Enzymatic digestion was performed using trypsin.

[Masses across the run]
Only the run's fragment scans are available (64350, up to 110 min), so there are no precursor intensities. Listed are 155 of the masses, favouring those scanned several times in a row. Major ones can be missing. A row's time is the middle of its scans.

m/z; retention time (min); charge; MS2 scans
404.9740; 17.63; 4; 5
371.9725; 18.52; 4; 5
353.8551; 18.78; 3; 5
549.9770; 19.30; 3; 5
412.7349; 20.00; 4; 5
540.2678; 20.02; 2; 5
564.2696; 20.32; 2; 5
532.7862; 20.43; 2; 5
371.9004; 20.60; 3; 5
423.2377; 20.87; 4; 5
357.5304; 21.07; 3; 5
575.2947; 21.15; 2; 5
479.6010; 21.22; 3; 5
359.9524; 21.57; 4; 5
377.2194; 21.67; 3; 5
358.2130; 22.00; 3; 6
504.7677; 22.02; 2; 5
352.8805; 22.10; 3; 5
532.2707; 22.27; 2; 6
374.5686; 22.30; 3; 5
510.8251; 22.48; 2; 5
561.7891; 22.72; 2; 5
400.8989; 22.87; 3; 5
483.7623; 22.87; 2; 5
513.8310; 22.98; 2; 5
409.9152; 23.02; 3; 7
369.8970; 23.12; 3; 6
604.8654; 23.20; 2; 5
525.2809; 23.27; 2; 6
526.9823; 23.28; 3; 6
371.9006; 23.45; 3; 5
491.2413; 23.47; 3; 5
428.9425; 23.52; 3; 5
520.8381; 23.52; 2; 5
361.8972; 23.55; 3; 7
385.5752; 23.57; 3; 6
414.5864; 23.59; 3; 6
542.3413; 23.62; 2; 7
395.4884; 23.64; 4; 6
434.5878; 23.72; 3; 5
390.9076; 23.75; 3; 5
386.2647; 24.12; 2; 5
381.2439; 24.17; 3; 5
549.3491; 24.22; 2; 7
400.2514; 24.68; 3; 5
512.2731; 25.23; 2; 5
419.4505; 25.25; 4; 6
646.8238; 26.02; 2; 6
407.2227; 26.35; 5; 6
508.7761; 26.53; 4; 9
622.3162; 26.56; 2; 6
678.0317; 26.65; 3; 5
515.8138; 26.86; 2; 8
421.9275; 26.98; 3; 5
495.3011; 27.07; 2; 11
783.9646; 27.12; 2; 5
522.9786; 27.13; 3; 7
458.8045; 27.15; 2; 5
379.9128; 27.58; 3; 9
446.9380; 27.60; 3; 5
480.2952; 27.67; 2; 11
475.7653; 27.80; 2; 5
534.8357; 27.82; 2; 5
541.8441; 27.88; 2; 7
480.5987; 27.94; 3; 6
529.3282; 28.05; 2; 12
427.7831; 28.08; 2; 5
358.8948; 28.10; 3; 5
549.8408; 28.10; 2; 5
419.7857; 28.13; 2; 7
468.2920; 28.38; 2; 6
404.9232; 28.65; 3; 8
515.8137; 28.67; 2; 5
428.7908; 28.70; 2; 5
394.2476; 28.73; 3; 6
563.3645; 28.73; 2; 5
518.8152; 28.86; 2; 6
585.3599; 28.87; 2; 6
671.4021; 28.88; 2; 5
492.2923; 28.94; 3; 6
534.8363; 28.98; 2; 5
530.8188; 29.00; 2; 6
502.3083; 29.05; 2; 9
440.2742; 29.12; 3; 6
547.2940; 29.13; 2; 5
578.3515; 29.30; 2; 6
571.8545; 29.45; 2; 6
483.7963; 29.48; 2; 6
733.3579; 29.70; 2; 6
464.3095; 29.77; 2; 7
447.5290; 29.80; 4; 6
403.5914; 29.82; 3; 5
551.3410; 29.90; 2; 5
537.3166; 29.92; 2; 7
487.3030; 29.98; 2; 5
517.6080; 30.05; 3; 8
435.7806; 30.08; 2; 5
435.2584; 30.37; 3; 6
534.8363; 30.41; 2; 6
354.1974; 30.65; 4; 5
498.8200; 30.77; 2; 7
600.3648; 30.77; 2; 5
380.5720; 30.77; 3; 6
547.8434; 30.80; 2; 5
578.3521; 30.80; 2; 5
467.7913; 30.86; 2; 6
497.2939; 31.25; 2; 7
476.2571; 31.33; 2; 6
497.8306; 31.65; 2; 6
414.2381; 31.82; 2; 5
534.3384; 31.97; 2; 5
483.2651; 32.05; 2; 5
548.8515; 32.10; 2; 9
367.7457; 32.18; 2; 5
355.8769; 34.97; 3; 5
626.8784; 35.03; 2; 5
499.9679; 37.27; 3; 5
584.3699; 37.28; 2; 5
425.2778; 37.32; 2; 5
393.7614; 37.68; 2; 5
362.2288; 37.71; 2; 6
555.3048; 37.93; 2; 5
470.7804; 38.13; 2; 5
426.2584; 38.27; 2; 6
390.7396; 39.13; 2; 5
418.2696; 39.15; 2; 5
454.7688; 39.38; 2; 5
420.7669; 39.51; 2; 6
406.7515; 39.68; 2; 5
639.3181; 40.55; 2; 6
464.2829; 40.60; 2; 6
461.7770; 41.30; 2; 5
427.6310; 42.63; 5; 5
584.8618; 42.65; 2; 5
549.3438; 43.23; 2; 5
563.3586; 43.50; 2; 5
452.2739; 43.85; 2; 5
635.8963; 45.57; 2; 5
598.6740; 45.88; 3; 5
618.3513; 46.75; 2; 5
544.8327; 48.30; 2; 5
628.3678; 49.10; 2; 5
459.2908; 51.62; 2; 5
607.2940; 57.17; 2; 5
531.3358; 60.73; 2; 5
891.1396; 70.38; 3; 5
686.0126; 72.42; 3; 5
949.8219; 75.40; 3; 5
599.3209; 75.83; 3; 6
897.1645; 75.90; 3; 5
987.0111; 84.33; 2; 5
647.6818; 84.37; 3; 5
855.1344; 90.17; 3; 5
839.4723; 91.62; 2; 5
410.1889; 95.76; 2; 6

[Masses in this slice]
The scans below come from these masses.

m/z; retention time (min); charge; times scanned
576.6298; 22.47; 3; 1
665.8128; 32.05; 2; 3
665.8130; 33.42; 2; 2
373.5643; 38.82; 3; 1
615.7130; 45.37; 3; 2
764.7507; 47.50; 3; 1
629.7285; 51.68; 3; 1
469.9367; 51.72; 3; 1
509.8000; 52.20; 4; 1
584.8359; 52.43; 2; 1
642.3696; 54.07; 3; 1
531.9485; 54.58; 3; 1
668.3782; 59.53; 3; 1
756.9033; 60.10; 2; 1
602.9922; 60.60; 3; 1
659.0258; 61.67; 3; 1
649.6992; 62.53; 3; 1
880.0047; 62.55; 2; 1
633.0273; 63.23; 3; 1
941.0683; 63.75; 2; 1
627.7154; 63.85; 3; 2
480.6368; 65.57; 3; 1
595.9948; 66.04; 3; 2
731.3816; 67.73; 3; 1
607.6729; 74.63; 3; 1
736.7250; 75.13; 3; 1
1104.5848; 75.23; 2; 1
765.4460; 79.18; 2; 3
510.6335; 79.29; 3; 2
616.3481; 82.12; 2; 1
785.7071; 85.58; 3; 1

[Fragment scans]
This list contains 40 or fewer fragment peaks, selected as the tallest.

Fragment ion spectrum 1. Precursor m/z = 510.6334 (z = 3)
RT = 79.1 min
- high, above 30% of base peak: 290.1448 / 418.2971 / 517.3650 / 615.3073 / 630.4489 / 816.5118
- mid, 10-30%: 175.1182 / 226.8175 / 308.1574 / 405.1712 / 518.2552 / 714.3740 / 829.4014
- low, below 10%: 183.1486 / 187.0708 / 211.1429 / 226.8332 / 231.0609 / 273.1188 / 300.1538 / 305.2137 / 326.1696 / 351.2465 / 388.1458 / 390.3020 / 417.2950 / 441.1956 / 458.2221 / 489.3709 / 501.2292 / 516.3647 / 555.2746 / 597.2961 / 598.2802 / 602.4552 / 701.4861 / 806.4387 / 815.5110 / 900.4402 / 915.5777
Peptide: [+304.2071]-LVLADVPLDDR, 0.99
Peak identities: y1 at 175.1182 | PL-CO internal at 183.1486 | AD internal at 187.0708 | PL internal at 211.1429 | DD internal at 231.0609 | y2-NH3 at 273.1188 | y2 at 290.1448 | LAD internal at 300.1538 | intact tag at 305.2137 | y5(2+) at 308.1574 | PLD internal at 326.1696 | y3-NH3 at 388.1458 | a1 at 390.3020 | y3 at 405.1712 | b1 at 418.2971 | PLDD internal at 441.1956 | a2 at 489.3709 | y4-NH3 at 501.2292 | b2 at 517.3650 | y4 at 518.2552 | y5-H2O at 597.2961 | y5-NH3 at 598.2802 | a3 at 602.4552 | y5 at 615.3073 | b3 at 630.4489 | b4 at 701.4861 | y6 at 714.3740 | b5 at 816.5118 | y7 at 829.4014 | y8 at 900.4402 | b6 at 915.5777

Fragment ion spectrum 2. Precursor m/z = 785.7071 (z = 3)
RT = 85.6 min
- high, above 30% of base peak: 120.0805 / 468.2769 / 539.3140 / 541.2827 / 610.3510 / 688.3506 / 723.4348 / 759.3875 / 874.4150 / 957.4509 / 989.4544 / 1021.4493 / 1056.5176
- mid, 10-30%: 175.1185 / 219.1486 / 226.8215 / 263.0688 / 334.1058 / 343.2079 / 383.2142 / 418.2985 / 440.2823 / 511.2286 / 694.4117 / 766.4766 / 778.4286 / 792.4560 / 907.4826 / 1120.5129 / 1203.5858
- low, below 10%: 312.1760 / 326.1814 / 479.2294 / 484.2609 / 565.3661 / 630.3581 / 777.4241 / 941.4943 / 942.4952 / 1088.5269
Peptide: [+304.2071]-YAALC[+47.9847]DVFVM[+15.9949]DAFGTAHR, 0.90
Peak identities: immonium F at 120.0805 | y1 at 175.1185 | M[+15.9949]D internal at 263.0688 | y2 at 312.1760 | M[+15.9949]DA internal at 334.1058 | y3 at 383.2142 | a1 at 440.2823 | b1 at 468.2769 | y9-CH4SO(2+) at 479.2294 | y4 at 484.2609 | y9(2+) at 511.2286 | b2 at 539.3140 | y5 at 541.2827 | b3 at 610.3510 | y6 at 688.3506 | b4 at 723.4348 | y7 at 759.3875 | y9-CH4SO at 957.4509 | b6 at 989.4544 | y9 at 1021.4493 | y10-CH4SO at 1056.5176 | b7 at 1088.5269 | y10 at 1120.5129 | y11-CH4SO at 1203.5858

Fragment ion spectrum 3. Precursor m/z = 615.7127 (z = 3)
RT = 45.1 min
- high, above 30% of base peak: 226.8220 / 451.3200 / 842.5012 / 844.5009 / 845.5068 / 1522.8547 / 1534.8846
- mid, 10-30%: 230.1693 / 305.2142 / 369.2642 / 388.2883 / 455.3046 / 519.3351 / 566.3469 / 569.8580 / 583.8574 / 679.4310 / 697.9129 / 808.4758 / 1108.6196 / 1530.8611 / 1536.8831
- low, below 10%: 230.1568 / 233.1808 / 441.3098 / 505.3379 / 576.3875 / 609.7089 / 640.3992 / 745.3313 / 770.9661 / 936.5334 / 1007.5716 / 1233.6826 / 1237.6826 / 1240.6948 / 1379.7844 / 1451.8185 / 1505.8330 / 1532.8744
Peptide: [+304.2071]-K[+304.2071]TAQELDK[+304.2071], 0.99
Peak identities: intact tag at 305.2142 | b1(2+) at 369.2642 | y1 at 451.3200 | b3(2+) at 455.3046 | b4(2+) at 519.3351 | y2 at 566.3469 | b5(2+) at 583.8574 | precursor-H2O(3+) at 609.7089 | b6(2+) at 640.3992 | y3 at 679.4310 | b7(2+) at 697.9129 | y4 at 808.4758 | y5 at 936.5334 | y6 at 1007.5716 | y7 at 1108.6196

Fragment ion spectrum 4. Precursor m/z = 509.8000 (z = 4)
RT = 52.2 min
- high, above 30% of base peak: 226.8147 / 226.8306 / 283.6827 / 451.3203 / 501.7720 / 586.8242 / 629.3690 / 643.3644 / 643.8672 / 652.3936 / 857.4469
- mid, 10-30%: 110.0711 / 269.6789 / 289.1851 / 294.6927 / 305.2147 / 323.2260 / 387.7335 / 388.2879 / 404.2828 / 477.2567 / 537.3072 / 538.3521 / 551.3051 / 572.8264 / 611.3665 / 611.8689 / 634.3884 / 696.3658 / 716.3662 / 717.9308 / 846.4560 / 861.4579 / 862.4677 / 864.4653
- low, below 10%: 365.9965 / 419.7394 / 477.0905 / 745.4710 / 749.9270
Peptide: [+304.2071]-EPARPM[+15.9949]VAIVGGSK[+304.2071], 0.99
Peak identities: y2(2+) at 269.6789 | y3-H2O(2+) at 289.1851 | intact tag at 305.2147 | b5-NH3(2+) at 419.7394 | y1 at 451.3203 | b6(2+) at 501.7720 | y2 at 538.3521 | b7(2+) at 551.3051 | b8(2+) at 586.8242 | y4-H2O at 634.3884 | b9(2+) at 643.3644 | b9(2+) iso1 at 643.8672 | y4 at 652.3936 | y11(2+) at 717.9308 | b12(2+) at 749.9270

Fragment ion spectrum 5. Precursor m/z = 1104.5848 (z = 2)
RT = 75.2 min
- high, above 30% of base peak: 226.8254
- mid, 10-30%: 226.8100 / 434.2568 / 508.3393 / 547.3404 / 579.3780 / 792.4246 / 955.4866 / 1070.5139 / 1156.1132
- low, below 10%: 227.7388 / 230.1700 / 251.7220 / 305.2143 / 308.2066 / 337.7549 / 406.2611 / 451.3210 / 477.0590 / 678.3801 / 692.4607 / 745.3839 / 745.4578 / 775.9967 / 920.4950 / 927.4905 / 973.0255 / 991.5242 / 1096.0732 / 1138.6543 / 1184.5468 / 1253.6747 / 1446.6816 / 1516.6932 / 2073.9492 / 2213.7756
Peptide: [+304.2071]-ELMNYN[+0.9840]NFNAIAGK[+304.2071], 0.99
Peak identities: intact tag at 305.2143 | a1 at 406.2611 | b1 at 434.2568 | y1 at 451.3210 | y2 at 508.3393 | b2 at 547.3404 | y3 at 579.3780 | b3 at 678.3801 | y4 at 692.4607 | b4 at 792.4246 | a5 at 927.4905 | b5 at 955.4866 | b6 at 1070.5139 | precursor-NH3(2+) at 1096.0732 | y8 at 1138.6543 | b7 at 1184.5468 | y9 at 1253.6747 | b10 at 1516.6932

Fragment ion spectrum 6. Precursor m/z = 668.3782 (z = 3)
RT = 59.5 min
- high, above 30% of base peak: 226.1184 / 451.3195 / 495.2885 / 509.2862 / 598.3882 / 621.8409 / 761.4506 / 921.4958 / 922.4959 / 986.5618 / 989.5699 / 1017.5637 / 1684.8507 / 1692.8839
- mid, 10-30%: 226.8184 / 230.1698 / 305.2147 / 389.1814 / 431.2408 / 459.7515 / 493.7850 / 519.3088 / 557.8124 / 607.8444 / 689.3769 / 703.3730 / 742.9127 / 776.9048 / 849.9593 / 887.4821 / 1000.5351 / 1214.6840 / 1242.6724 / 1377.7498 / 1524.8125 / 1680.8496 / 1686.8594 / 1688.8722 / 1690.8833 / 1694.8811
Peptide: [+304.2071]-VDRGEGVPQYFK[+304.2071], 0.99
Peak identities: PQ internal at 226.1184 | intact tag at 305.2147 | PQY internal at 389.1814 | b5(2+) at 431.2408 | y1 at 451.3195 | b6(2+) at 459.7515 | y5(2+) at 493.7850 | b7(2+) at 509.2862 | b2 at 519.3088 | b8(2+) at 557.8124 | y2 at 598.3882 | b9(2+) at 621.8409 | b10(2+) at 703.3730 | y10(2+) at 742.9127 | y3 at 761.4506 | b11(2+) at 776.9048 | y5 at 986.5618 | a7 at 989.5699 | b7-NH3 at 1000.5351 | b7 at 1017.5637 | a9 at 1214.6840 | b9 at 1242.6724

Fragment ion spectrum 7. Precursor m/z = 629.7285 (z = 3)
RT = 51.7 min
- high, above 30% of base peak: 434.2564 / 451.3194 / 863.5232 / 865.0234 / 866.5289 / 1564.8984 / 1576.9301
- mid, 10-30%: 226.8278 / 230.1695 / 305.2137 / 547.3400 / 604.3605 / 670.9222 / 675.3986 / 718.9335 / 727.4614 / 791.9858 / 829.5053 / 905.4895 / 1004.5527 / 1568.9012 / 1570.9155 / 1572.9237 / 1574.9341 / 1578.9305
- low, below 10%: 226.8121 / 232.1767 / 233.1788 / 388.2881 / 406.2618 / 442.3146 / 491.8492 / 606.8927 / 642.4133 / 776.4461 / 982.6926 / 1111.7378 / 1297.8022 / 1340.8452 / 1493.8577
Peptide: [+304.2071]-ELGATEVK[+304.2071]K[+304.2071], 0.99
Peak identities: intact tag at 305.2137 | a1 at 406.2618 | b1 at 434.2564 | y2(2+) at 442.3146 | y1 at 451.3194 | y3(2+) at 491.8492 | b2 at 547.3400 | b3 at 604.3605 | y5(2+) at 606.8927 | y6(2+) at 642.4133 | y7(2+) at 670.9222 | b4 at 675.3986 | b8(2+) at 718.9335 | y8(2+) at 727.4614 | b5 at 776.4461 | b6 at 905.4895 | y3 at 982.6926 | b7 at 1004.5527 | y4 at 1111.7378 | y7 at 1340.8452

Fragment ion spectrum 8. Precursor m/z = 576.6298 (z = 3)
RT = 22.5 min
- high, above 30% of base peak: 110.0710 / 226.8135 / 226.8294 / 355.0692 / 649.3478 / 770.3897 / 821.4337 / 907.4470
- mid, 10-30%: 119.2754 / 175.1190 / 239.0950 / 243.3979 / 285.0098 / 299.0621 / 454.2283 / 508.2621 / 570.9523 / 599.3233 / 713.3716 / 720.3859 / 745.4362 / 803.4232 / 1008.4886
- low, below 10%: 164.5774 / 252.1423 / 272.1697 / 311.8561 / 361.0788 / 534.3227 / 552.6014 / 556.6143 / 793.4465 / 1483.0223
Peptide: [+304.2071]-TQDATHGNSLSHR, 0.99
Peak identities: immonium H at 110.0710 | y1 at 175.1190 | y8(2+) at 454.2283 | b7(2+) at 508.2621 | b2 at 534.3227 | precursor-NH3(3+) at 570.9523 | y5 at 599.3233 | b3 at 649.3478 | y6 at 713.3716 | b4 at 720.3859 | y7 at 770.3897 | b5-H2O at 803.4232 | b5 at 821.4337 | y8 at 907.4470 | y9 at 1008.4886

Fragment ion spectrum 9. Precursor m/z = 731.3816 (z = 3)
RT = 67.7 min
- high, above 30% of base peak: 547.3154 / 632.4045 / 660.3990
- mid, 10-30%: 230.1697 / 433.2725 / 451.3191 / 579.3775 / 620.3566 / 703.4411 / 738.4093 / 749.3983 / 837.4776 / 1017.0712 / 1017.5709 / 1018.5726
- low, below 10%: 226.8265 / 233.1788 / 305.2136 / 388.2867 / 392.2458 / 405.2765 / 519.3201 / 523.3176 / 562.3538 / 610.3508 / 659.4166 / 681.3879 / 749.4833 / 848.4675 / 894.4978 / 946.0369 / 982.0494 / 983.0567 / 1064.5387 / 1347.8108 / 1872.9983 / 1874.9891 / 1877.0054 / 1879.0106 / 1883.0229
Peptide: [+304.2071]-AFSAGVGC[+57.0215]EEMGIQK[+304.2071], 0.99
Peak identities: intact tag at 305.2136 | y1 at 451.3191 | b2 at 523.3176 | y2-NH3 at 562.3538 | y2 at 579.3775 | b3 at 610.3508 | b4 at 681.3879 | b5 at 738.4093 | y4 at 749.4833 | b6 at 837.4776 | b7 at 894.4978

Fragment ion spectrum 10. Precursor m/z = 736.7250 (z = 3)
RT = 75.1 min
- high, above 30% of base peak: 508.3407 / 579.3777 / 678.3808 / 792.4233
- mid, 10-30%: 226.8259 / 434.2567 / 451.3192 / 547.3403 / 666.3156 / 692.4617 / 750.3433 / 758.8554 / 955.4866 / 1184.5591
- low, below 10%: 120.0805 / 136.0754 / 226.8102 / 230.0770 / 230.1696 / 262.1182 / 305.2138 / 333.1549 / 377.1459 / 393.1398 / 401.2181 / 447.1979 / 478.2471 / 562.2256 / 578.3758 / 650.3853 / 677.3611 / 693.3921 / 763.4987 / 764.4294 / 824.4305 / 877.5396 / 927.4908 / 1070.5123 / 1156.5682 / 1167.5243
Same neutral mass as scan 5, in a different charge state and at about the same time. The peaks in common include scan 5's b4, b5, b6, b7, y1, y2, y3 and y4.
Peptide: [+304.2071]-ELMNYN[+0.9840]NFNAIAGK[+304.2071], 0.90 / [+304.2071]-ELMNYNN[+0.9840]FNAIAGK[+304.2071], 0.05
Same sequence; the site is what is uncertain.
Peak identities (top candidate): immonium F at 120.0805 | immonium Y at 136.0754 | N[+0.9840]N internal at 230.0770 | NF internal at 262.1182 | intact tag at 305.2138 | FNA internal at 333.1549 | N[+0.9840]NF internal at 377.1459 | NYN[+0.9840] internal at 393.1398 | b1 at 434.2567 | NFNA internal at 447.1979 | y1 at 451.3192 | y2 at 508.3407 | b2 at 547.3403 | y3 at 579.3777 | a3 at 650.3853 | b3 at 678.3808 | y4 at 692.4617 | y5 at 763.4987 | a4 at 764.4294 | b4 at 792.4233 | y6 at 877.5396 | a5 at 927.4908 | b5 at 955.4866 | b6 at 1070.5123 | a7 at 1156.5682 | b7-NH3 at 1167.5243 | b7 at 1184.5591

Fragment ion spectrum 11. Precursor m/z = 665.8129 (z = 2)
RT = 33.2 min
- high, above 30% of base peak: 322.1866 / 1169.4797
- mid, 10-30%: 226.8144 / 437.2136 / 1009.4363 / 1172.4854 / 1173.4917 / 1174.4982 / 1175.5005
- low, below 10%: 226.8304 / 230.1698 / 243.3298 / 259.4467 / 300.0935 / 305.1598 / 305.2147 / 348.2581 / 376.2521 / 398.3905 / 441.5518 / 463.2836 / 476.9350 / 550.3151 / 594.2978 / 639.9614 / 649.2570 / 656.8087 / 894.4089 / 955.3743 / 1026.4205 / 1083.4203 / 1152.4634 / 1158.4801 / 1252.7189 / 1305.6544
Peptide: [+304.2071]-ASSDNN[+0.9840]DFR, 0.98
Peak identities: y2-NH3 at 305.1598 | intact tag at 305.2147 | y2 at 322.1866 | a1 at 348.2581 | b1 at 376.2521 | y3 at 437.2136 | b2 at 463.2836 | b3 at 550.3151 | y5-NH3 at 649.2570 | precursor-H2O(2+) at 656.8087 | b6 at 894.4089 | y8 at 955.3743 | b7 at 1009.4363

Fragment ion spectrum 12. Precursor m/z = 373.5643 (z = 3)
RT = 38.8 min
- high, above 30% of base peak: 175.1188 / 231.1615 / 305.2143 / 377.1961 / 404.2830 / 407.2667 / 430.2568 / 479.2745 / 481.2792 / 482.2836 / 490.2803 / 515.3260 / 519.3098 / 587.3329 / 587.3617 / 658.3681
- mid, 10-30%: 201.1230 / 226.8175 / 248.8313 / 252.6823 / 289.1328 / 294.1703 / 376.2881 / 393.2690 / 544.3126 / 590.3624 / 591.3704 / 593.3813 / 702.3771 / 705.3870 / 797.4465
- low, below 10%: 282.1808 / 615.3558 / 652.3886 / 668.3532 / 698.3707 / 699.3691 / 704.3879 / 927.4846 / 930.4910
Peptide: [+304.2071]-RAPLAMR, 0.99
Peak identities: y1 at 175.1188 | b1(2+) at 231.1615 | APL internal at 282.1808 | y2-NH3 at 289.1328 | y5(2+) at 294.1703 | intact tag at 305.2143 | y3 at 377.1961 | b5(2+) at 407.2667 | y4 at 490.2803 | b2-NH3 at 515.3260 | y5 at 587.3329 | y6 at 658.3681

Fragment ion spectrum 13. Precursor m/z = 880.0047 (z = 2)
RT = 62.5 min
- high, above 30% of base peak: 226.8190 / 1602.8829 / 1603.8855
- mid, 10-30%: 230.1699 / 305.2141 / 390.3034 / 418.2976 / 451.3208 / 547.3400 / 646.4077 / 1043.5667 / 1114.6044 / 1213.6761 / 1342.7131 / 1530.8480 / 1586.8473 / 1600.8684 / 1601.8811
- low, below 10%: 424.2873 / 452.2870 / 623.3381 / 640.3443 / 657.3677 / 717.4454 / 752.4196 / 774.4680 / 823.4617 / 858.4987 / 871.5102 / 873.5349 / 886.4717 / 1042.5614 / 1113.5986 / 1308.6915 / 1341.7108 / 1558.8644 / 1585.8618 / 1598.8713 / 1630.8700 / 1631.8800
Peptide: [+304.2071]-IEVAGVGTAPNTGIR, 0.99
Peak identities: intact tag at 305.2141 | a1 at 390.3034 | b1 at 418.2976 | b2 at 547.3400 | y6-NH3 at 640.3443 | b3 at 646.4077 | y6 at 657.3677 | b4 at 717.4454 | b5 at 774.4680 | b6 at 873.5349 | y9 at 886.4717 | y11 at 1042.5614 | y12 at 1113.5986 | y14 at 1341.7108

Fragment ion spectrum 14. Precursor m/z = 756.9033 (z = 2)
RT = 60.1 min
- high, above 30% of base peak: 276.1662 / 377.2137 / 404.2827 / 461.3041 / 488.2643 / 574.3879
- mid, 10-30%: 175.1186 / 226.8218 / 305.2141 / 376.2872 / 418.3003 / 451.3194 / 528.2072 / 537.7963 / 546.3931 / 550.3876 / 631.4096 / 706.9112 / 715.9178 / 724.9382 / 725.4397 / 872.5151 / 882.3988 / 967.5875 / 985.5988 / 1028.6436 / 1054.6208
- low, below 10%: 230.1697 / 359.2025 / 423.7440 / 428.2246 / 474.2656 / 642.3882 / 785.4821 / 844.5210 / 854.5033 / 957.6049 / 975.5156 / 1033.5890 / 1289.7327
Peptide: [+304.2071]-VGIGPGSIC[+47.9847]TTR, 0.90
Peak identities: y1 at 175.1186 | y2 at 276.1662 | intact tag at 305.2141 | y3-H2O at 359.2025 | a1 at 376.2872 | y3 at 377.2137 | b1 at 404.2827 | b2 at 461.3041 | y4 at 528.2072 | a3 at 546.3931 | b3 at 574.3879 | b4 at 631.4096 | b6 at 785.4821 | a7 at 844.5210 | b7-H2O at 854.5033 | b7 at 872.5151 | y8 at 882.3988 | a8 at 957.6049 | b8-H2O at 967.5875 | b8 at 985.5988

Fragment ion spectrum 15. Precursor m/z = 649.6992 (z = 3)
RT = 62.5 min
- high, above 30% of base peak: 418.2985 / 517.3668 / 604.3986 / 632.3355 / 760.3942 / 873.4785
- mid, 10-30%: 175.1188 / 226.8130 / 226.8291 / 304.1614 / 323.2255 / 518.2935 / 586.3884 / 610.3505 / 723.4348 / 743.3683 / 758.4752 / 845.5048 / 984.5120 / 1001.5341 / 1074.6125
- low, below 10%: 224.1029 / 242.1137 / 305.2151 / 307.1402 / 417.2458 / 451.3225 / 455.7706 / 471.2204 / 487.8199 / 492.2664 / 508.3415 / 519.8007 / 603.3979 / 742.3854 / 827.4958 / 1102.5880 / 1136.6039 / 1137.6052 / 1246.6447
Peptide: [+304.2071]-LVSPGSTQIQNTIER, 0.99
Peak identities: y1 at 175.1188 | SPG-H2O internal at 224.1029 | SPG internal at 242.1137 | y2 at 304.1614 | intact tag at 305.2151 | y3 at 417.2458 | b1 at 418.2985 | PGSTQ internal at 471.2204 | y8-H2O(2+) at 492.2664 | b2 at 517.3668 | y4 at 518.2935 | b3-H2O at 586.3884 | b3 at 604.3986 | y5 at 632.3355 | y6-H2O at 742.3854 | y6-NH3 at 743.3683 | b5 at 758.4752 | y6 at 760.3942 | b6-H2O at 827.4958 | b6 at 845.5048 | y7 at 873.4785 | y8-NH3 at 984.5120 | y8 at 1001.5341 | b8 at 1074.6125 | y9 at 1102.5880 | y11 at 1246.6447

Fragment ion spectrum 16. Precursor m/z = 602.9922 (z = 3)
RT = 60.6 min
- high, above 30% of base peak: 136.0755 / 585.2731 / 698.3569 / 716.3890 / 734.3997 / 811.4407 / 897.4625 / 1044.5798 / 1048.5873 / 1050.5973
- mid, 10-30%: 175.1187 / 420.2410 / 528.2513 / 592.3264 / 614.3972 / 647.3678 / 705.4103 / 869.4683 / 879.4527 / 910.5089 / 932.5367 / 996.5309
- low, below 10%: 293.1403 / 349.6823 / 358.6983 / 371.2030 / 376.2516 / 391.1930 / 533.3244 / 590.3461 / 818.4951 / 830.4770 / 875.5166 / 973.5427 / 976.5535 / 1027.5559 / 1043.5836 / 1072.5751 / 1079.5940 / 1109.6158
Peptide: [+304.2071]-DLGGSYVLIGHSER, 0.99
Peak identities: immonium Y at 136.0755 | y1 at 175.1187 | y5(2+) at 293.1403 | y6(2+) at 349.6823 | y3 at 391.1930 | b1 at 420.2410 | y4 at 528.2513 | b2 at 533.3244 | y5 at 585.2731 | b3 at 590.3461 | b4 at 647.3678 | y6 at 698.3569 | b5-H2O at 716.3890 | b5 at 734.3997 | y7 at 811.4407 | a6 at 869.4683 | b6-H2O at 879.4527 | b6 at 897.4625 | y8 at 910.5089 | b7 at 996.5309 | b8 at 1109.6158
Looks chimeric with: [+304.2071]-ASELLGGVR, 2+, precursor 603.36. Ions: b3 at 592.3264 | y6 at 614.3972 | b4 at 705.4103 | b5 at 818.4951 | y8 at 830.4770 | b6 at 875.5166 | b7 at 932.5367

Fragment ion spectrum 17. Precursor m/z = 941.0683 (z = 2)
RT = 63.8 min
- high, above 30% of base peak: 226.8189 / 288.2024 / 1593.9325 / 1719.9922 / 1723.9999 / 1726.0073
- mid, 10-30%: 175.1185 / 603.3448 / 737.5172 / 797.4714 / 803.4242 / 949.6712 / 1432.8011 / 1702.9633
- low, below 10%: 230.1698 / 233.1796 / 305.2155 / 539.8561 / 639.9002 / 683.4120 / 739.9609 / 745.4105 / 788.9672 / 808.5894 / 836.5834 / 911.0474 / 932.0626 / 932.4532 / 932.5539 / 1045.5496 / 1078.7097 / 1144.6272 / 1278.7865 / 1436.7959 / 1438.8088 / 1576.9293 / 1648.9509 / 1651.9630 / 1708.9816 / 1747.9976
Peptide: [+304.2071]-K[+304.2071]VIEAESLDLR, 0.99
Peak identities: y1 at 175.1185 | y2 at 288.2024 | intact tag at 305.2155 | y5 at 603.3448 | b6(2+) at 639.9002 | b7(2+) at 683.4120 | b1 at 737.5172 | b8(2+) at 739.9609 | b9(2+) at 797.4714 | y7 at 803.4242 | a2 at 808.5894 | b2 at 836.5834 | precursor-H2O(2+) at 932.0626 | precursor-NH3(2+) at 932.5539 | b3 at 949.6712 | y9 at 1045.5496 | b4 at 1078.7097 | y10 at 1144.6272 | b6 at 1278.7865 | b9 at 1593.9325

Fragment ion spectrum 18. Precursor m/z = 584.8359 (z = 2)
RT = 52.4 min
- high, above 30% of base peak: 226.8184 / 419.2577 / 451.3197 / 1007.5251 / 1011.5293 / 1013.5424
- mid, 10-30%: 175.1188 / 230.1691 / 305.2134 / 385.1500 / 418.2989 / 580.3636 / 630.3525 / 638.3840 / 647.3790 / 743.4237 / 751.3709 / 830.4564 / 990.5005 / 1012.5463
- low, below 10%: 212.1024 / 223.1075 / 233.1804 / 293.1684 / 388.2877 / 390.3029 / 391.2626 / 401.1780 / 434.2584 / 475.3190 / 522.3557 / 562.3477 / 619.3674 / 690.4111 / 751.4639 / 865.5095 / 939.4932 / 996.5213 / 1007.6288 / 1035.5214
Peptide: [+304.2071]-IGYINER, 0.90
Peak identities: y1 at 175.1188 | intact tag at 305.2134 | a1 at 390.3029 | y3-NH3 at 401.1780 | b1 at 418.2989 | b2 at 475.3190 | b3 at 638.3840 | y6 at 751.3709 | b4 at 751.4639 | b5 at 865.5095

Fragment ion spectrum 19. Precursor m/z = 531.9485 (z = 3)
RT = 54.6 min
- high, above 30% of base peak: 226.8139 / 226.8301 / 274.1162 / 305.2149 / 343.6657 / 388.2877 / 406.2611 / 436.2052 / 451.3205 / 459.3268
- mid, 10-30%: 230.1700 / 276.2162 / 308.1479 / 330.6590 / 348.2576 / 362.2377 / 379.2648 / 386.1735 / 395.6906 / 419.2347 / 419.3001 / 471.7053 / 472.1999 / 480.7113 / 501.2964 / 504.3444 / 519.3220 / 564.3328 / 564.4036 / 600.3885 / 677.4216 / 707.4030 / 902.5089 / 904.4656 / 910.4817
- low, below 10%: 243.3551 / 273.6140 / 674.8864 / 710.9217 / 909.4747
Peptide: not identified

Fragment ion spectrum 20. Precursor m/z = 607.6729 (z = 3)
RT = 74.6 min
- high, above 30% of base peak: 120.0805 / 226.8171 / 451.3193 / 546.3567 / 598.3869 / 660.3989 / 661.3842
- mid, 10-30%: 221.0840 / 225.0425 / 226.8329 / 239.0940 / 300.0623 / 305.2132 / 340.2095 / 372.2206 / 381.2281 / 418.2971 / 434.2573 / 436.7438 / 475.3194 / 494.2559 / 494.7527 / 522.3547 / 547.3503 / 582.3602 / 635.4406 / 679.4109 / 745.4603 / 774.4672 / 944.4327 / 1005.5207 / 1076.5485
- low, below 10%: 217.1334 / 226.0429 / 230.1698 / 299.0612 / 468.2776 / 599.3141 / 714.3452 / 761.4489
Peptide: [+304.2071]-IGANTEDAFFK[+304.2071], 0.99
Peak identities: immonium F at 120.0805 | intact tag at 305.2132 | b1 at 418.2971 | y1 at 451.3193 | b2 at 475.3194 | b3 at 546.3567 | y2 at 598.3869 | b4 at 660.3989 | y3 at 745.4603 | b5 at 761.4489 | b7 at 1005.5207 | b8 at 1076.5485

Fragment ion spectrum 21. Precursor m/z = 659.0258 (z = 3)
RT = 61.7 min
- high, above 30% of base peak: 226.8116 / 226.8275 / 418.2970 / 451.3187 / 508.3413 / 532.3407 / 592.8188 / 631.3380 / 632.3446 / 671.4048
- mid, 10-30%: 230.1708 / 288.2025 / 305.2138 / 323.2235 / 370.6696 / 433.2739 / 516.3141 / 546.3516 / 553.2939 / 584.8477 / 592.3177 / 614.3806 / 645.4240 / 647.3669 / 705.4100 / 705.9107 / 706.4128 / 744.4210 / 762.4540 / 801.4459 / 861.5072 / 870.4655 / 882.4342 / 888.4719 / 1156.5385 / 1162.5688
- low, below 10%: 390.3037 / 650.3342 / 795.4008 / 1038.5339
Peptide: [+304.2071]-LNPDGSLDTSYGK[+304.2071], 0.99
Peak identities: intact tag at 305.2138 | a1 at 390.3037 | b1 at 418.2970 | y1 at 451.3187 | y2 at 508.3413 | b2 at 532.3407 | y3 at 671.4048 | b4 at 744.4210 | b5 at 801.4459 | b6-H2O at 870.4655 | b6 at 888.4719

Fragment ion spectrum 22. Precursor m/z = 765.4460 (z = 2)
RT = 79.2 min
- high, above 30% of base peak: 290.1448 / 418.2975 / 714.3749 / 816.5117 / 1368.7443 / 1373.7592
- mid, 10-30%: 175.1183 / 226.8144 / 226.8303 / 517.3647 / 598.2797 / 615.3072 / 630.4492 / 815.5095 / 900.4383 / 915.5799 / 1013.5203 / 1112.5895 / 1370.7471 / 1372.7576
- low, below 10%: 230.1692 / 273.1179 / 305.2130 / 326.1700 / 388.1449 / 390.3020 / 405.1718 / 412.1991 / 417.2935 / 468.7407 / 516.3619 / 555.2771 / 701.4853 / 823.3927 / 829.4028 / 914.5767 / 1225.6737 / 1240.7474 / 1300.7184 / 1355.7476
The same neutral mass as scan 1, in a different charge state and at about the same time. The peaks in common include that scan's b6, y1, y2, y3, y5, y6, y7 and y8.
Peptide: [+304.2071]-LVLADVPLDDR, 0.99
Peak identities: y1 at 175.1183 | y2-NH3 at 273.1179 | y2 at 290.1448 | intact tag at 305.2130 | PLD internal at 326.1700 | y3-NH3 at 388.1449 | a1 at 390.3020 | y3 at 405.1718 | b1 at 418.2975 | b2 at 517.3647 | y5-NH3 at 598.2797 | y5 at 615.3072 | b3 at 630.4492 | b4 at 701.4853 | y6 at 714.3749 | b5 at 816.5117 | y7 at 829.4028 | y8 at 900.4383 | b6 at 915.5799 | y9 at 1013.5203 | y10 at 1112.5895 | b9 at 1240.7474

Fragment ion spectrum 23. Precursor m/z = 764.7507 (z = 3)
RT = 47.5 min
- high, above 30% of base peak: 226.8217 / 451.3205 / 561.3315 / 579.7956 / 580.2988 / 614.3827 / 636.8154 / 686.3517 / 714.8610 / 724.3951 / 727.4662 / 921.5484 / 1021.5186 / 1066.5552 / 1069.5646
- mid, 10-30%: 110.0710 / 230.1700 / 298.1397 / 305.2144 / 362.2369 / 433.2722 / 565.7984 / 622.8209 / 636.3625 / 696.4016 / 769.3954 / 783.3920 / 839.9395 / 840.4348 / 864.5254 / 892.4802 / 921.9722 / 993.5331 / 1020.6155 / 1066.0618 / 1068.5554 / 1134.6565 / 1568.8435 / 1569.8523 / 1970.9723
Peptide: [+304.2071]-GAQYPAEHNVGHLYK[+304.2071], 0.99
Peak identities: immonium H at 110.0710 | PAE internal at 298.1397 | intact tag at 305.2144 | b1 at 362.2369 | b2 at 433.2722 | y1 at 451.3205 | b3 at 561.3315 | b8(2+) at 579.7956 | b8(2+) iso1 at 580.2988 | y2 at 614.3827 | y8(2+) at 636.3625 | b9(2+) at 636.8154 | b10(2+) at 686.3517 | a4 at 696.4016 | b11(2+) at 714.8610 | b4 at 724.3951 | y3 at 727.4662 | b12(2+) at 783.3920 | b13(2+) at 839.9395 | b13(2+) iso1 at 840.4348 | y4 at 864.5254 | b6 at 892.4802 | y5 at 921.5484 | y13-NH3(2+) at 921.9722 | a7 at 993.5331 | y6 at 1020.6155 | b7 at 1021.5186 | y7 at 1134.6565 | y11 at 1568.8435 | y11 iso1 at 1569.8523

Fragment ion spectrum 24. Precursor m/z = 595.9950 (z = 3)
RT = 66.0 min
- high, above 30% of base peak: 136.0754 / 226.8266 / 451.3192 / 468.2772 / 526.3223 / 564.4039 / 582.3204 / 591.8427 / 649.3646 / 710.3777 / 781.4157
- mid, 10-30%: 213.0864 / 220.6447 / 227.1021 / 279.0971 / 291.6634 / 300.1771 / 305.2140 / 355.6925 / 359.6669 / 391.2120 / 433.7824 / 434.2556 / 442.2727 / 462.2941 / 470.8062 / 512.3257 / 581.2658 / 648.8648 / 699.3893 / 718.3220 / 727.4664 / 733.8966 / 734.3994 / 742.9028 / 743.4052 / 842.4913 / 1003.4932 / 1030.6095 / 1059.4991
Peptide: [+304.2071]-YNQAYDYLK[+304.2071], 0.99
Peak identities: immonium Y at 136.0754 | intact tag at 305.2140 | y1 at 451.3192 | b1 at 468.2772 | y2 at 564.4039 | b2 at 582.3204 | b3 at 710.3777 | y3 at 727.4664 | b4 at 781.4157 | y4 at 842.4913 | b6 at 1059.4991

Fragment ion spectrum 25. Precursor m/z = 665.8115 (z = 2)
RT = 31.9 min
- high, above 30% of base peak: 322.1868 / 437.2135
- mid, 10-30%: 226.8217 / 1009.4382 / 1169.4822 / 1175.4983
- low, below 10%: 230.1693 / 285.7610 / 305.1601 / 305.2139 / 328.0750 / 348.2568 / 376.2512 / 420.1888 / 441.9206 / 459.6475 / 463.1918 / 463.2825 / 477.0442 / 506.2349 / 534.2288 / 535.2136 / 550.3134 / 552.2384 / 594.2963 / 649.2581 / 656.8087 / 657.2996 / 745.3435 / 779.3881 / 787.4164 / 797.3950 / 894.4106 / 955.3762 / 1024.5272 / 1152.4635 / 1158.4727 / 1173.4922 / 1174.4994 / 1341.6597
Same precursor as scan 11. Shared peaks include scan 11's b1, b2, b3, b6, b7, y2, y3 and y8.
Peptide: [+304.2071]-ASSDNN[+0.9840]DFR, 0.99
Peak identities: y2-NH3 at 305.1601 | intact tag at 305.2139 | y2 at 322.1868 | a1 at 348.2568 | b1 at 376.2512 | y3-NH3 at 420.1888 | y3 at 437.2135 | b2 at 463.2825 | y4-H2O at 534.2288 | y4-NH3 at 535.2136 | b3 at 550.3134 | y4 at 552.2384 | y5-NH3 at 649.2581 | precursor-H2O(2+) at 656.8087 | precursor-NH3(2+) at 657.2996 | b5 at 779.3881 | b6 at 894.4106 | y8 at 955.3762 | b7 at 1009.4382

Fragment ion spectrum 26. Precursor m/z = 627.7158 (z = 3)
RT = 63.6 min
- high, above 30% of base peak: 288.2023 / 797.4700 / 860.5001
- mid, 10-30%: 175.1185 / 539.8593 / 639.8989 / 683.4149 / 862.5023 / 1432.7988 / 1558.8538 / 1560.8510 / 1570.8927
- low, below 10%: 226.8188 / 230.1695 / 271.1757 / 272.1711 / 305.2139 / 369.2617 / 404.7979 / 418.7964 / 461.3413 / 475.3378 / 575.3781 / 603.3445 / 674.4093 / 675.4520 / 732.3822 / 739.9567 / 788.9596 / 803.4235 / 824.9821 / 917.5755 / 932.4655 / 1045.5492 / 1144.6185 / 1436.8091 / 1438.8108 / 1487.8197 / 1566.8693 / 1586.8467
The same neutral mass as scan 17, at another charge and at about the same time. Shared peaks include that scan's b8(2+), b9(2+), y1, y2, y5, y7, y9 and y10.
Peptide: [+304.2071]-K[+304.2071]VIEAESLDLR, 0.99
Peak identities: y1 at 175.1185 | y2-NH3 at 271.1757 | y2 at 288.2023 | intact tag at 305.2139 | b1(2+) at 369.2617 | b2(2+) at 418.7964 | b3(2+) at 475.3378 | b4(2+) at 539.8593 | b5(2+) at 575.3781 | y5 at 603.3445 | b6(2+) at 639.8989 | b7-H2O(2+) at 674.4093 | b7(2+) at 683.4149 | y6 at 732.3822 | b8(2+) at 739.9567 | b9-NH3(2+) at 788.9596 | b9(2+) at 797.4700 | y7 at 803.4235 | y8 at 932.4655 | y9 at 1045.5492 | y10 at 1144.6185

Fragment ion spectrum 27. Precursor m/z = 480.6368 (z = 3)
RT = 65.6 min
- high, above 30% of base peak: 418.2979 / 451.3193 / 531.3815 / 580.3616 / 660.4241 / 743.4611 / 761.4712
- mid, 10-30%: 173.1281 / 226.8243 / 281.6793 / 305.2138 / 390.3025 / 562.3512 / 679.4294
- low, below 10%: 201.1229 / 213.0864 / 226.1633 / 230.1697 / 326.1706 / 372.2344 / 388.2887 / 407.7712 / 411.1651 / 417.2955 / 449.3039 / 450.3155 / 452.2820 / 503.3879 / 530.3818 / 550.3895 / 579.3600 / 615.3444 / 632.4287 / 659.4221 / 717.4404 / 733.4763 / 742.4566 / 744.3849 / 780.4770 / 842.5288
Peptide: [+304.2071]-LIETVEK[+304.2071], 0.95
Peak identities: TV-CO internal at 173.1281 | TV internal at 201.1229 | y1(2+) at 226.1633 | y2-H2O(2+) at 281.6793 | intact tag at 305.2138 | a1 at 390.3025 | b1 at 418.2979 | y1 at 451.3193 | a2 at 503.3879 | b2 at 531.3815 | y2-H2O at 562.3512 | y2 at 580.3616 | a3 at 632.4287 | b3 at 660.4241 | y3 at 679.4294 | a4 at 733.4763 | b4-H2O at 743.4611 | b4 at 761.4712 | y4 at 780.4770 | b5-H2O at 842.5288

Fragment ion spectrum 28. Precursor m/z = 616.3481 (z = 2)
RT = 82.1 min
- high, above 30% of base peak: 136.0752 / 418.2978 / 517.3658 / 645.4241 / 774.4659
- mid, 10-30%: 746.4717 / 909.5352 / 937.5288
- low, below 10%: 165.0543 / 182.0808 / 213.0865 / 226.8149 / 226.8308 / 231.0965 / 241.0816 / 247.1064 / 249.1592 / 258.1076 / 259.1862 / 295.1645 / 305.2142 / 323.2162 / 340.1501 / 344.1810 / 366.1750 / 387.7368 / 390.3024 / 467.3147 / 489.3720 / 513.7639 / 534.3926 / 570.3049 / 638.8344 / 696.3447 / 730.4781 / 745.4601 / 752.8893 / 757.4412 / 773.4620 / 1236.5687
Peptide: [+304.2071]-LVQEYLY, 0.99
Peak identities: immonium Y at 136.0752 | y1 at 182.0808 | QE internal at 258.1076 | y2 at 295.1645 | intact tag at 305.2142 | a1 at 390.3024 | b1 at 418.2978 | a2 at 489.3720 | b2 at 517.3658 | b3 at 645.4241 | a4 at 746.4717 | b4-NH3 at 757.4412 | b4 at 774.4659 | a5 at 909.5352 | b5 at 937.5288

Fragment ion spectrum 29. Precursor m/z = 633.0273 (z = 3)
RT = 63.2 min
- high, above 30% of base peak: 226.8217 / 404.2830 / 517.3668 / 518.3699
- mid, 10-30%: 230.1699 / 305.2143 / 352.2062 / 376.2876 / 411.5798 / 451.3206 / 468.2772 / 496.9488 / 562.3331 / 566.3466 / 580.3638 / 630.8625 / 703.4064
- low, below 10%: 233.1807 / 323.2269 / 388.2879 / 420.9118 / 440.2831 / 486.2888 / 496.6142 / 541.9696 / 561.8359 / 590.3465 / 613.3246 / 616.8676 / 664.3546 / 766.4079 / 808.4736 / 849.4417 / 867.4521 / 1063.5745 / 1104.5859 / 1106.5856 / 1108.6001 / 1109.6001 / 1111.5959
Peptide: [+304.2071]-GEGFATLTIHDK[+304.2071], 0.90
Peak identities: intact tag at 305.2143 | y3(2+) at 352.2062 | y1 at 451.3206 | y2 at 566.3466 | y3 at 703.4064 | b5 at 766.4079 | b6-H2O at 849.4417 | b6 at 867.4521 | b8-H2O at 1063.5745

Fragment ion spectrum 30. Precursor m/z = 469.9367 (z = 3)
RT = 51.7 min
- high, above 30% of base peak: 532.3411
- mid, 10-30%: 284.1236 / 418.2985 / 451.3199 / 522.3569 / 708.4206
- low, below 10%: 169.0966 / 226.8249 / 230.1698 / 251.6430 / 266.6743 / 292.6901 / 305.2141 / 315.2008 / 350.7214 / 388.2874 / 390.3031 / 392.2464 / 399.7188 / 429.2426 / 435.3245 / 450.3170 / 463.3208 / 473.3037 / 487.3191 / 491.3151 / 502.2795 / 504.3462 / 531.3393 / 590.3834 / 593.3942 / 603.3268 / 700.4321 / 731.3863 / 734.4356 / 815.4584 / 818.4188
Peptide: [+304.2071]-SVVSGATPVMR, 0.90
Peak identities: y4(2+) at 251.6430 | intact tag at 305.2141 | b1 at 392.2464 | a2 at 463.3208 | b2-H2O at 473.3037 | b2 at 491.3151 | y4 at 502.2795 | b3 at 590.3834 | y5 at 603.3268 | y7 at 731.3863 | b5 at 734.4356 | y8 at 818.4188
Looks chimeric with: [+304.2071]-LNPADAAK[+304.2071], 3+, precursor 469.95. Ions: y1 at 451.3199 | y2 at 522.3569 | b2 at 532.3411 | y3 at 593.3942 | b4 at 700.4321 | y4 at 708.4206 | b5 at 815.4584

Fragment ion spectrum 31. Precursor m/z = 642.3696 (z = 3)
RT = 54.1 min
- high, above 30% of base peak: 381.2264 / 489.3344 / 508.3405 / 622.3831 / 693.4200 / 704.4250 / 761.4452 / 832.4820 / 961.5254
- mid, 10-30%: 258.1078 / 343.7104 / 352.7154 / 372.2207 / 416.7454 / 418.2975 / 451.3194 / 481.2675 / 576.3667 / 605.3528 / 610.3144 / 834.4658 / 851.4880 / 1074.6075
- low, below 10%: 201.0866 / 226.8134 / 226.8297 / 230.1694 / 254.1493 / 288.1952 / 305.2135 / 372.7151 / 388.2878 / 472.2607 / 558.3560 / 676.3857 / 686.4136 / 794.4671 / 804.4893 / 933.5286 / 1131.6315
Peptide: [+304.2071]-LASQGAELGTANGK[+304.2071], 0.99
Peak identities: AE internal at 201.0866 | GAE internal at 258.1078 | intact tag at 305.2135 | b1 at 418.2975 | y1 at 451.3194 | b2 at 489.3344 | y2 at 508.3405 | b3-H2O at 558.3560 | b3 at 576.3667 | y3-NH3 at 605.3528 | y3 at 622.3831 | b4-H2O at 686.4136 | y4 at 693.4200 | b4 at 704.4250 | b5 at 761.4452 | y5 at 794.4671 | a6 at 804.4893 | b6 at 832.4820 | y6-NH3 at 834.4658 | y6 at 851.4880 | a7 at 933.5286 | b7 at 961.5254 | b8 at 1074.6075 | b9 at 1131.6315

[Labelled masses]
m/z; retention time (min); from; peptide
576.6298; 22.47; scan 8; [+304.2071]-TQDATHGNSLSHR
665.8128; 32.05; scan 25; [+304.2071]-ASSDNN[+0.9840]DFR
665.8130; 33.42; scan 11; [+304.2071]-ASSDNN[+0.9840]DFR
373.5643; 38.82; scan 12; [+304.2071]-RAPLAMR
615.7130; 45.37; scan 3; [+304.2071]-K[+304.2071]TAQELDK[+304.2071]
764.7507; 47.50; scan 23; [+304.2071]-GAQYPAEHNVGHLYK[+304.2071]
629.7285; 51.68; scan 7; [+304.2071]-ELGATEVK[+304.2071]K[+304.2071]
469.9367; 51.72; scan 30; [+304.2071]-SVVSGATPVMR
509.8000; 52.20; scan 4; [+304.2071]-EPARPM[+15.9949]VAIVGGSK[+304.2071]
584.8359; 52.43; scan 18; [+304.2071]-IGYINER
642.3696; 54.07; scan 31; [+304.2071]-LASQGAELGTANGK[+304.2071]
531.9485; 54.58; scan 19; unknown
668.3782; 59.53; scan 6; [+304.2071]-VDRGEGVPQYFK[+304.2071]
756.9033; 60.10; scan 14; [+304.2071]-VGIGPGSIC[+47.9847]TTR
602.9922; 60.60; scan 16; [+304.2071]-DLGGSYVLIGHSER
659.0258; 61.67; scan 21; [+304.2071]-LNPDGSLDTSYGK[+304.2071]
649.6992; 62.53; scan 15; [+304.2071]-LVSPGSTQIQNTIER
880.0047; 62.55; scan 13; [+304.2071]-IEVAGVGTAPNTGIR
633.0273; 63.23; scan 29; [+304.2071]-GEGFATLTIHDK[+304.2071]
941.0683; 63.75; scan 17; [+304.2071]-K[+304.2071]VIEAESLDLR
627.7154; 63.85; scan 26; [+304.2071]-K[+304.2071]VIEAESLDLR
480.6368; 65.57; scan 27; [+304.2071]-LIETVEK[+304.2071]
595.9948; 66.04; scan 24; [+304.2071]-YNQAYDYLK[+304.2071]
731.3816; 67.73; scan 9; [+304.2071]-AFSAGVGC[+57.0215]EEMGIQK[+304.2071]
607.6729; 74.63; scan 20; [+304.2071]-IGANTEDAFFK[+304.2071]
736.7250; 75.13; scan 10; [+304.2071]-ELMNYN[+0.9840]NFNAIAGK[+304.2071] (site uncertain)
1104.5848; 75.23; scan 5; [+304.2071]-ELMNYN[+0.9840]NFNAIAGK[+304.2071]
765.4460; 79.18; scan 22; [+304.2071]-LVLADVPLDDR
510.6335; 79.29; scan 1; [+304.2071]-LVLADVPLDDR
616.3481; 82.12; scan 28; [+304.2071]-LVQEYLY
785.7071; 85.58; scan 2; [+304.2071]-YAALC[+47.9847]DVFVM[+15.9949]DAFGTAHR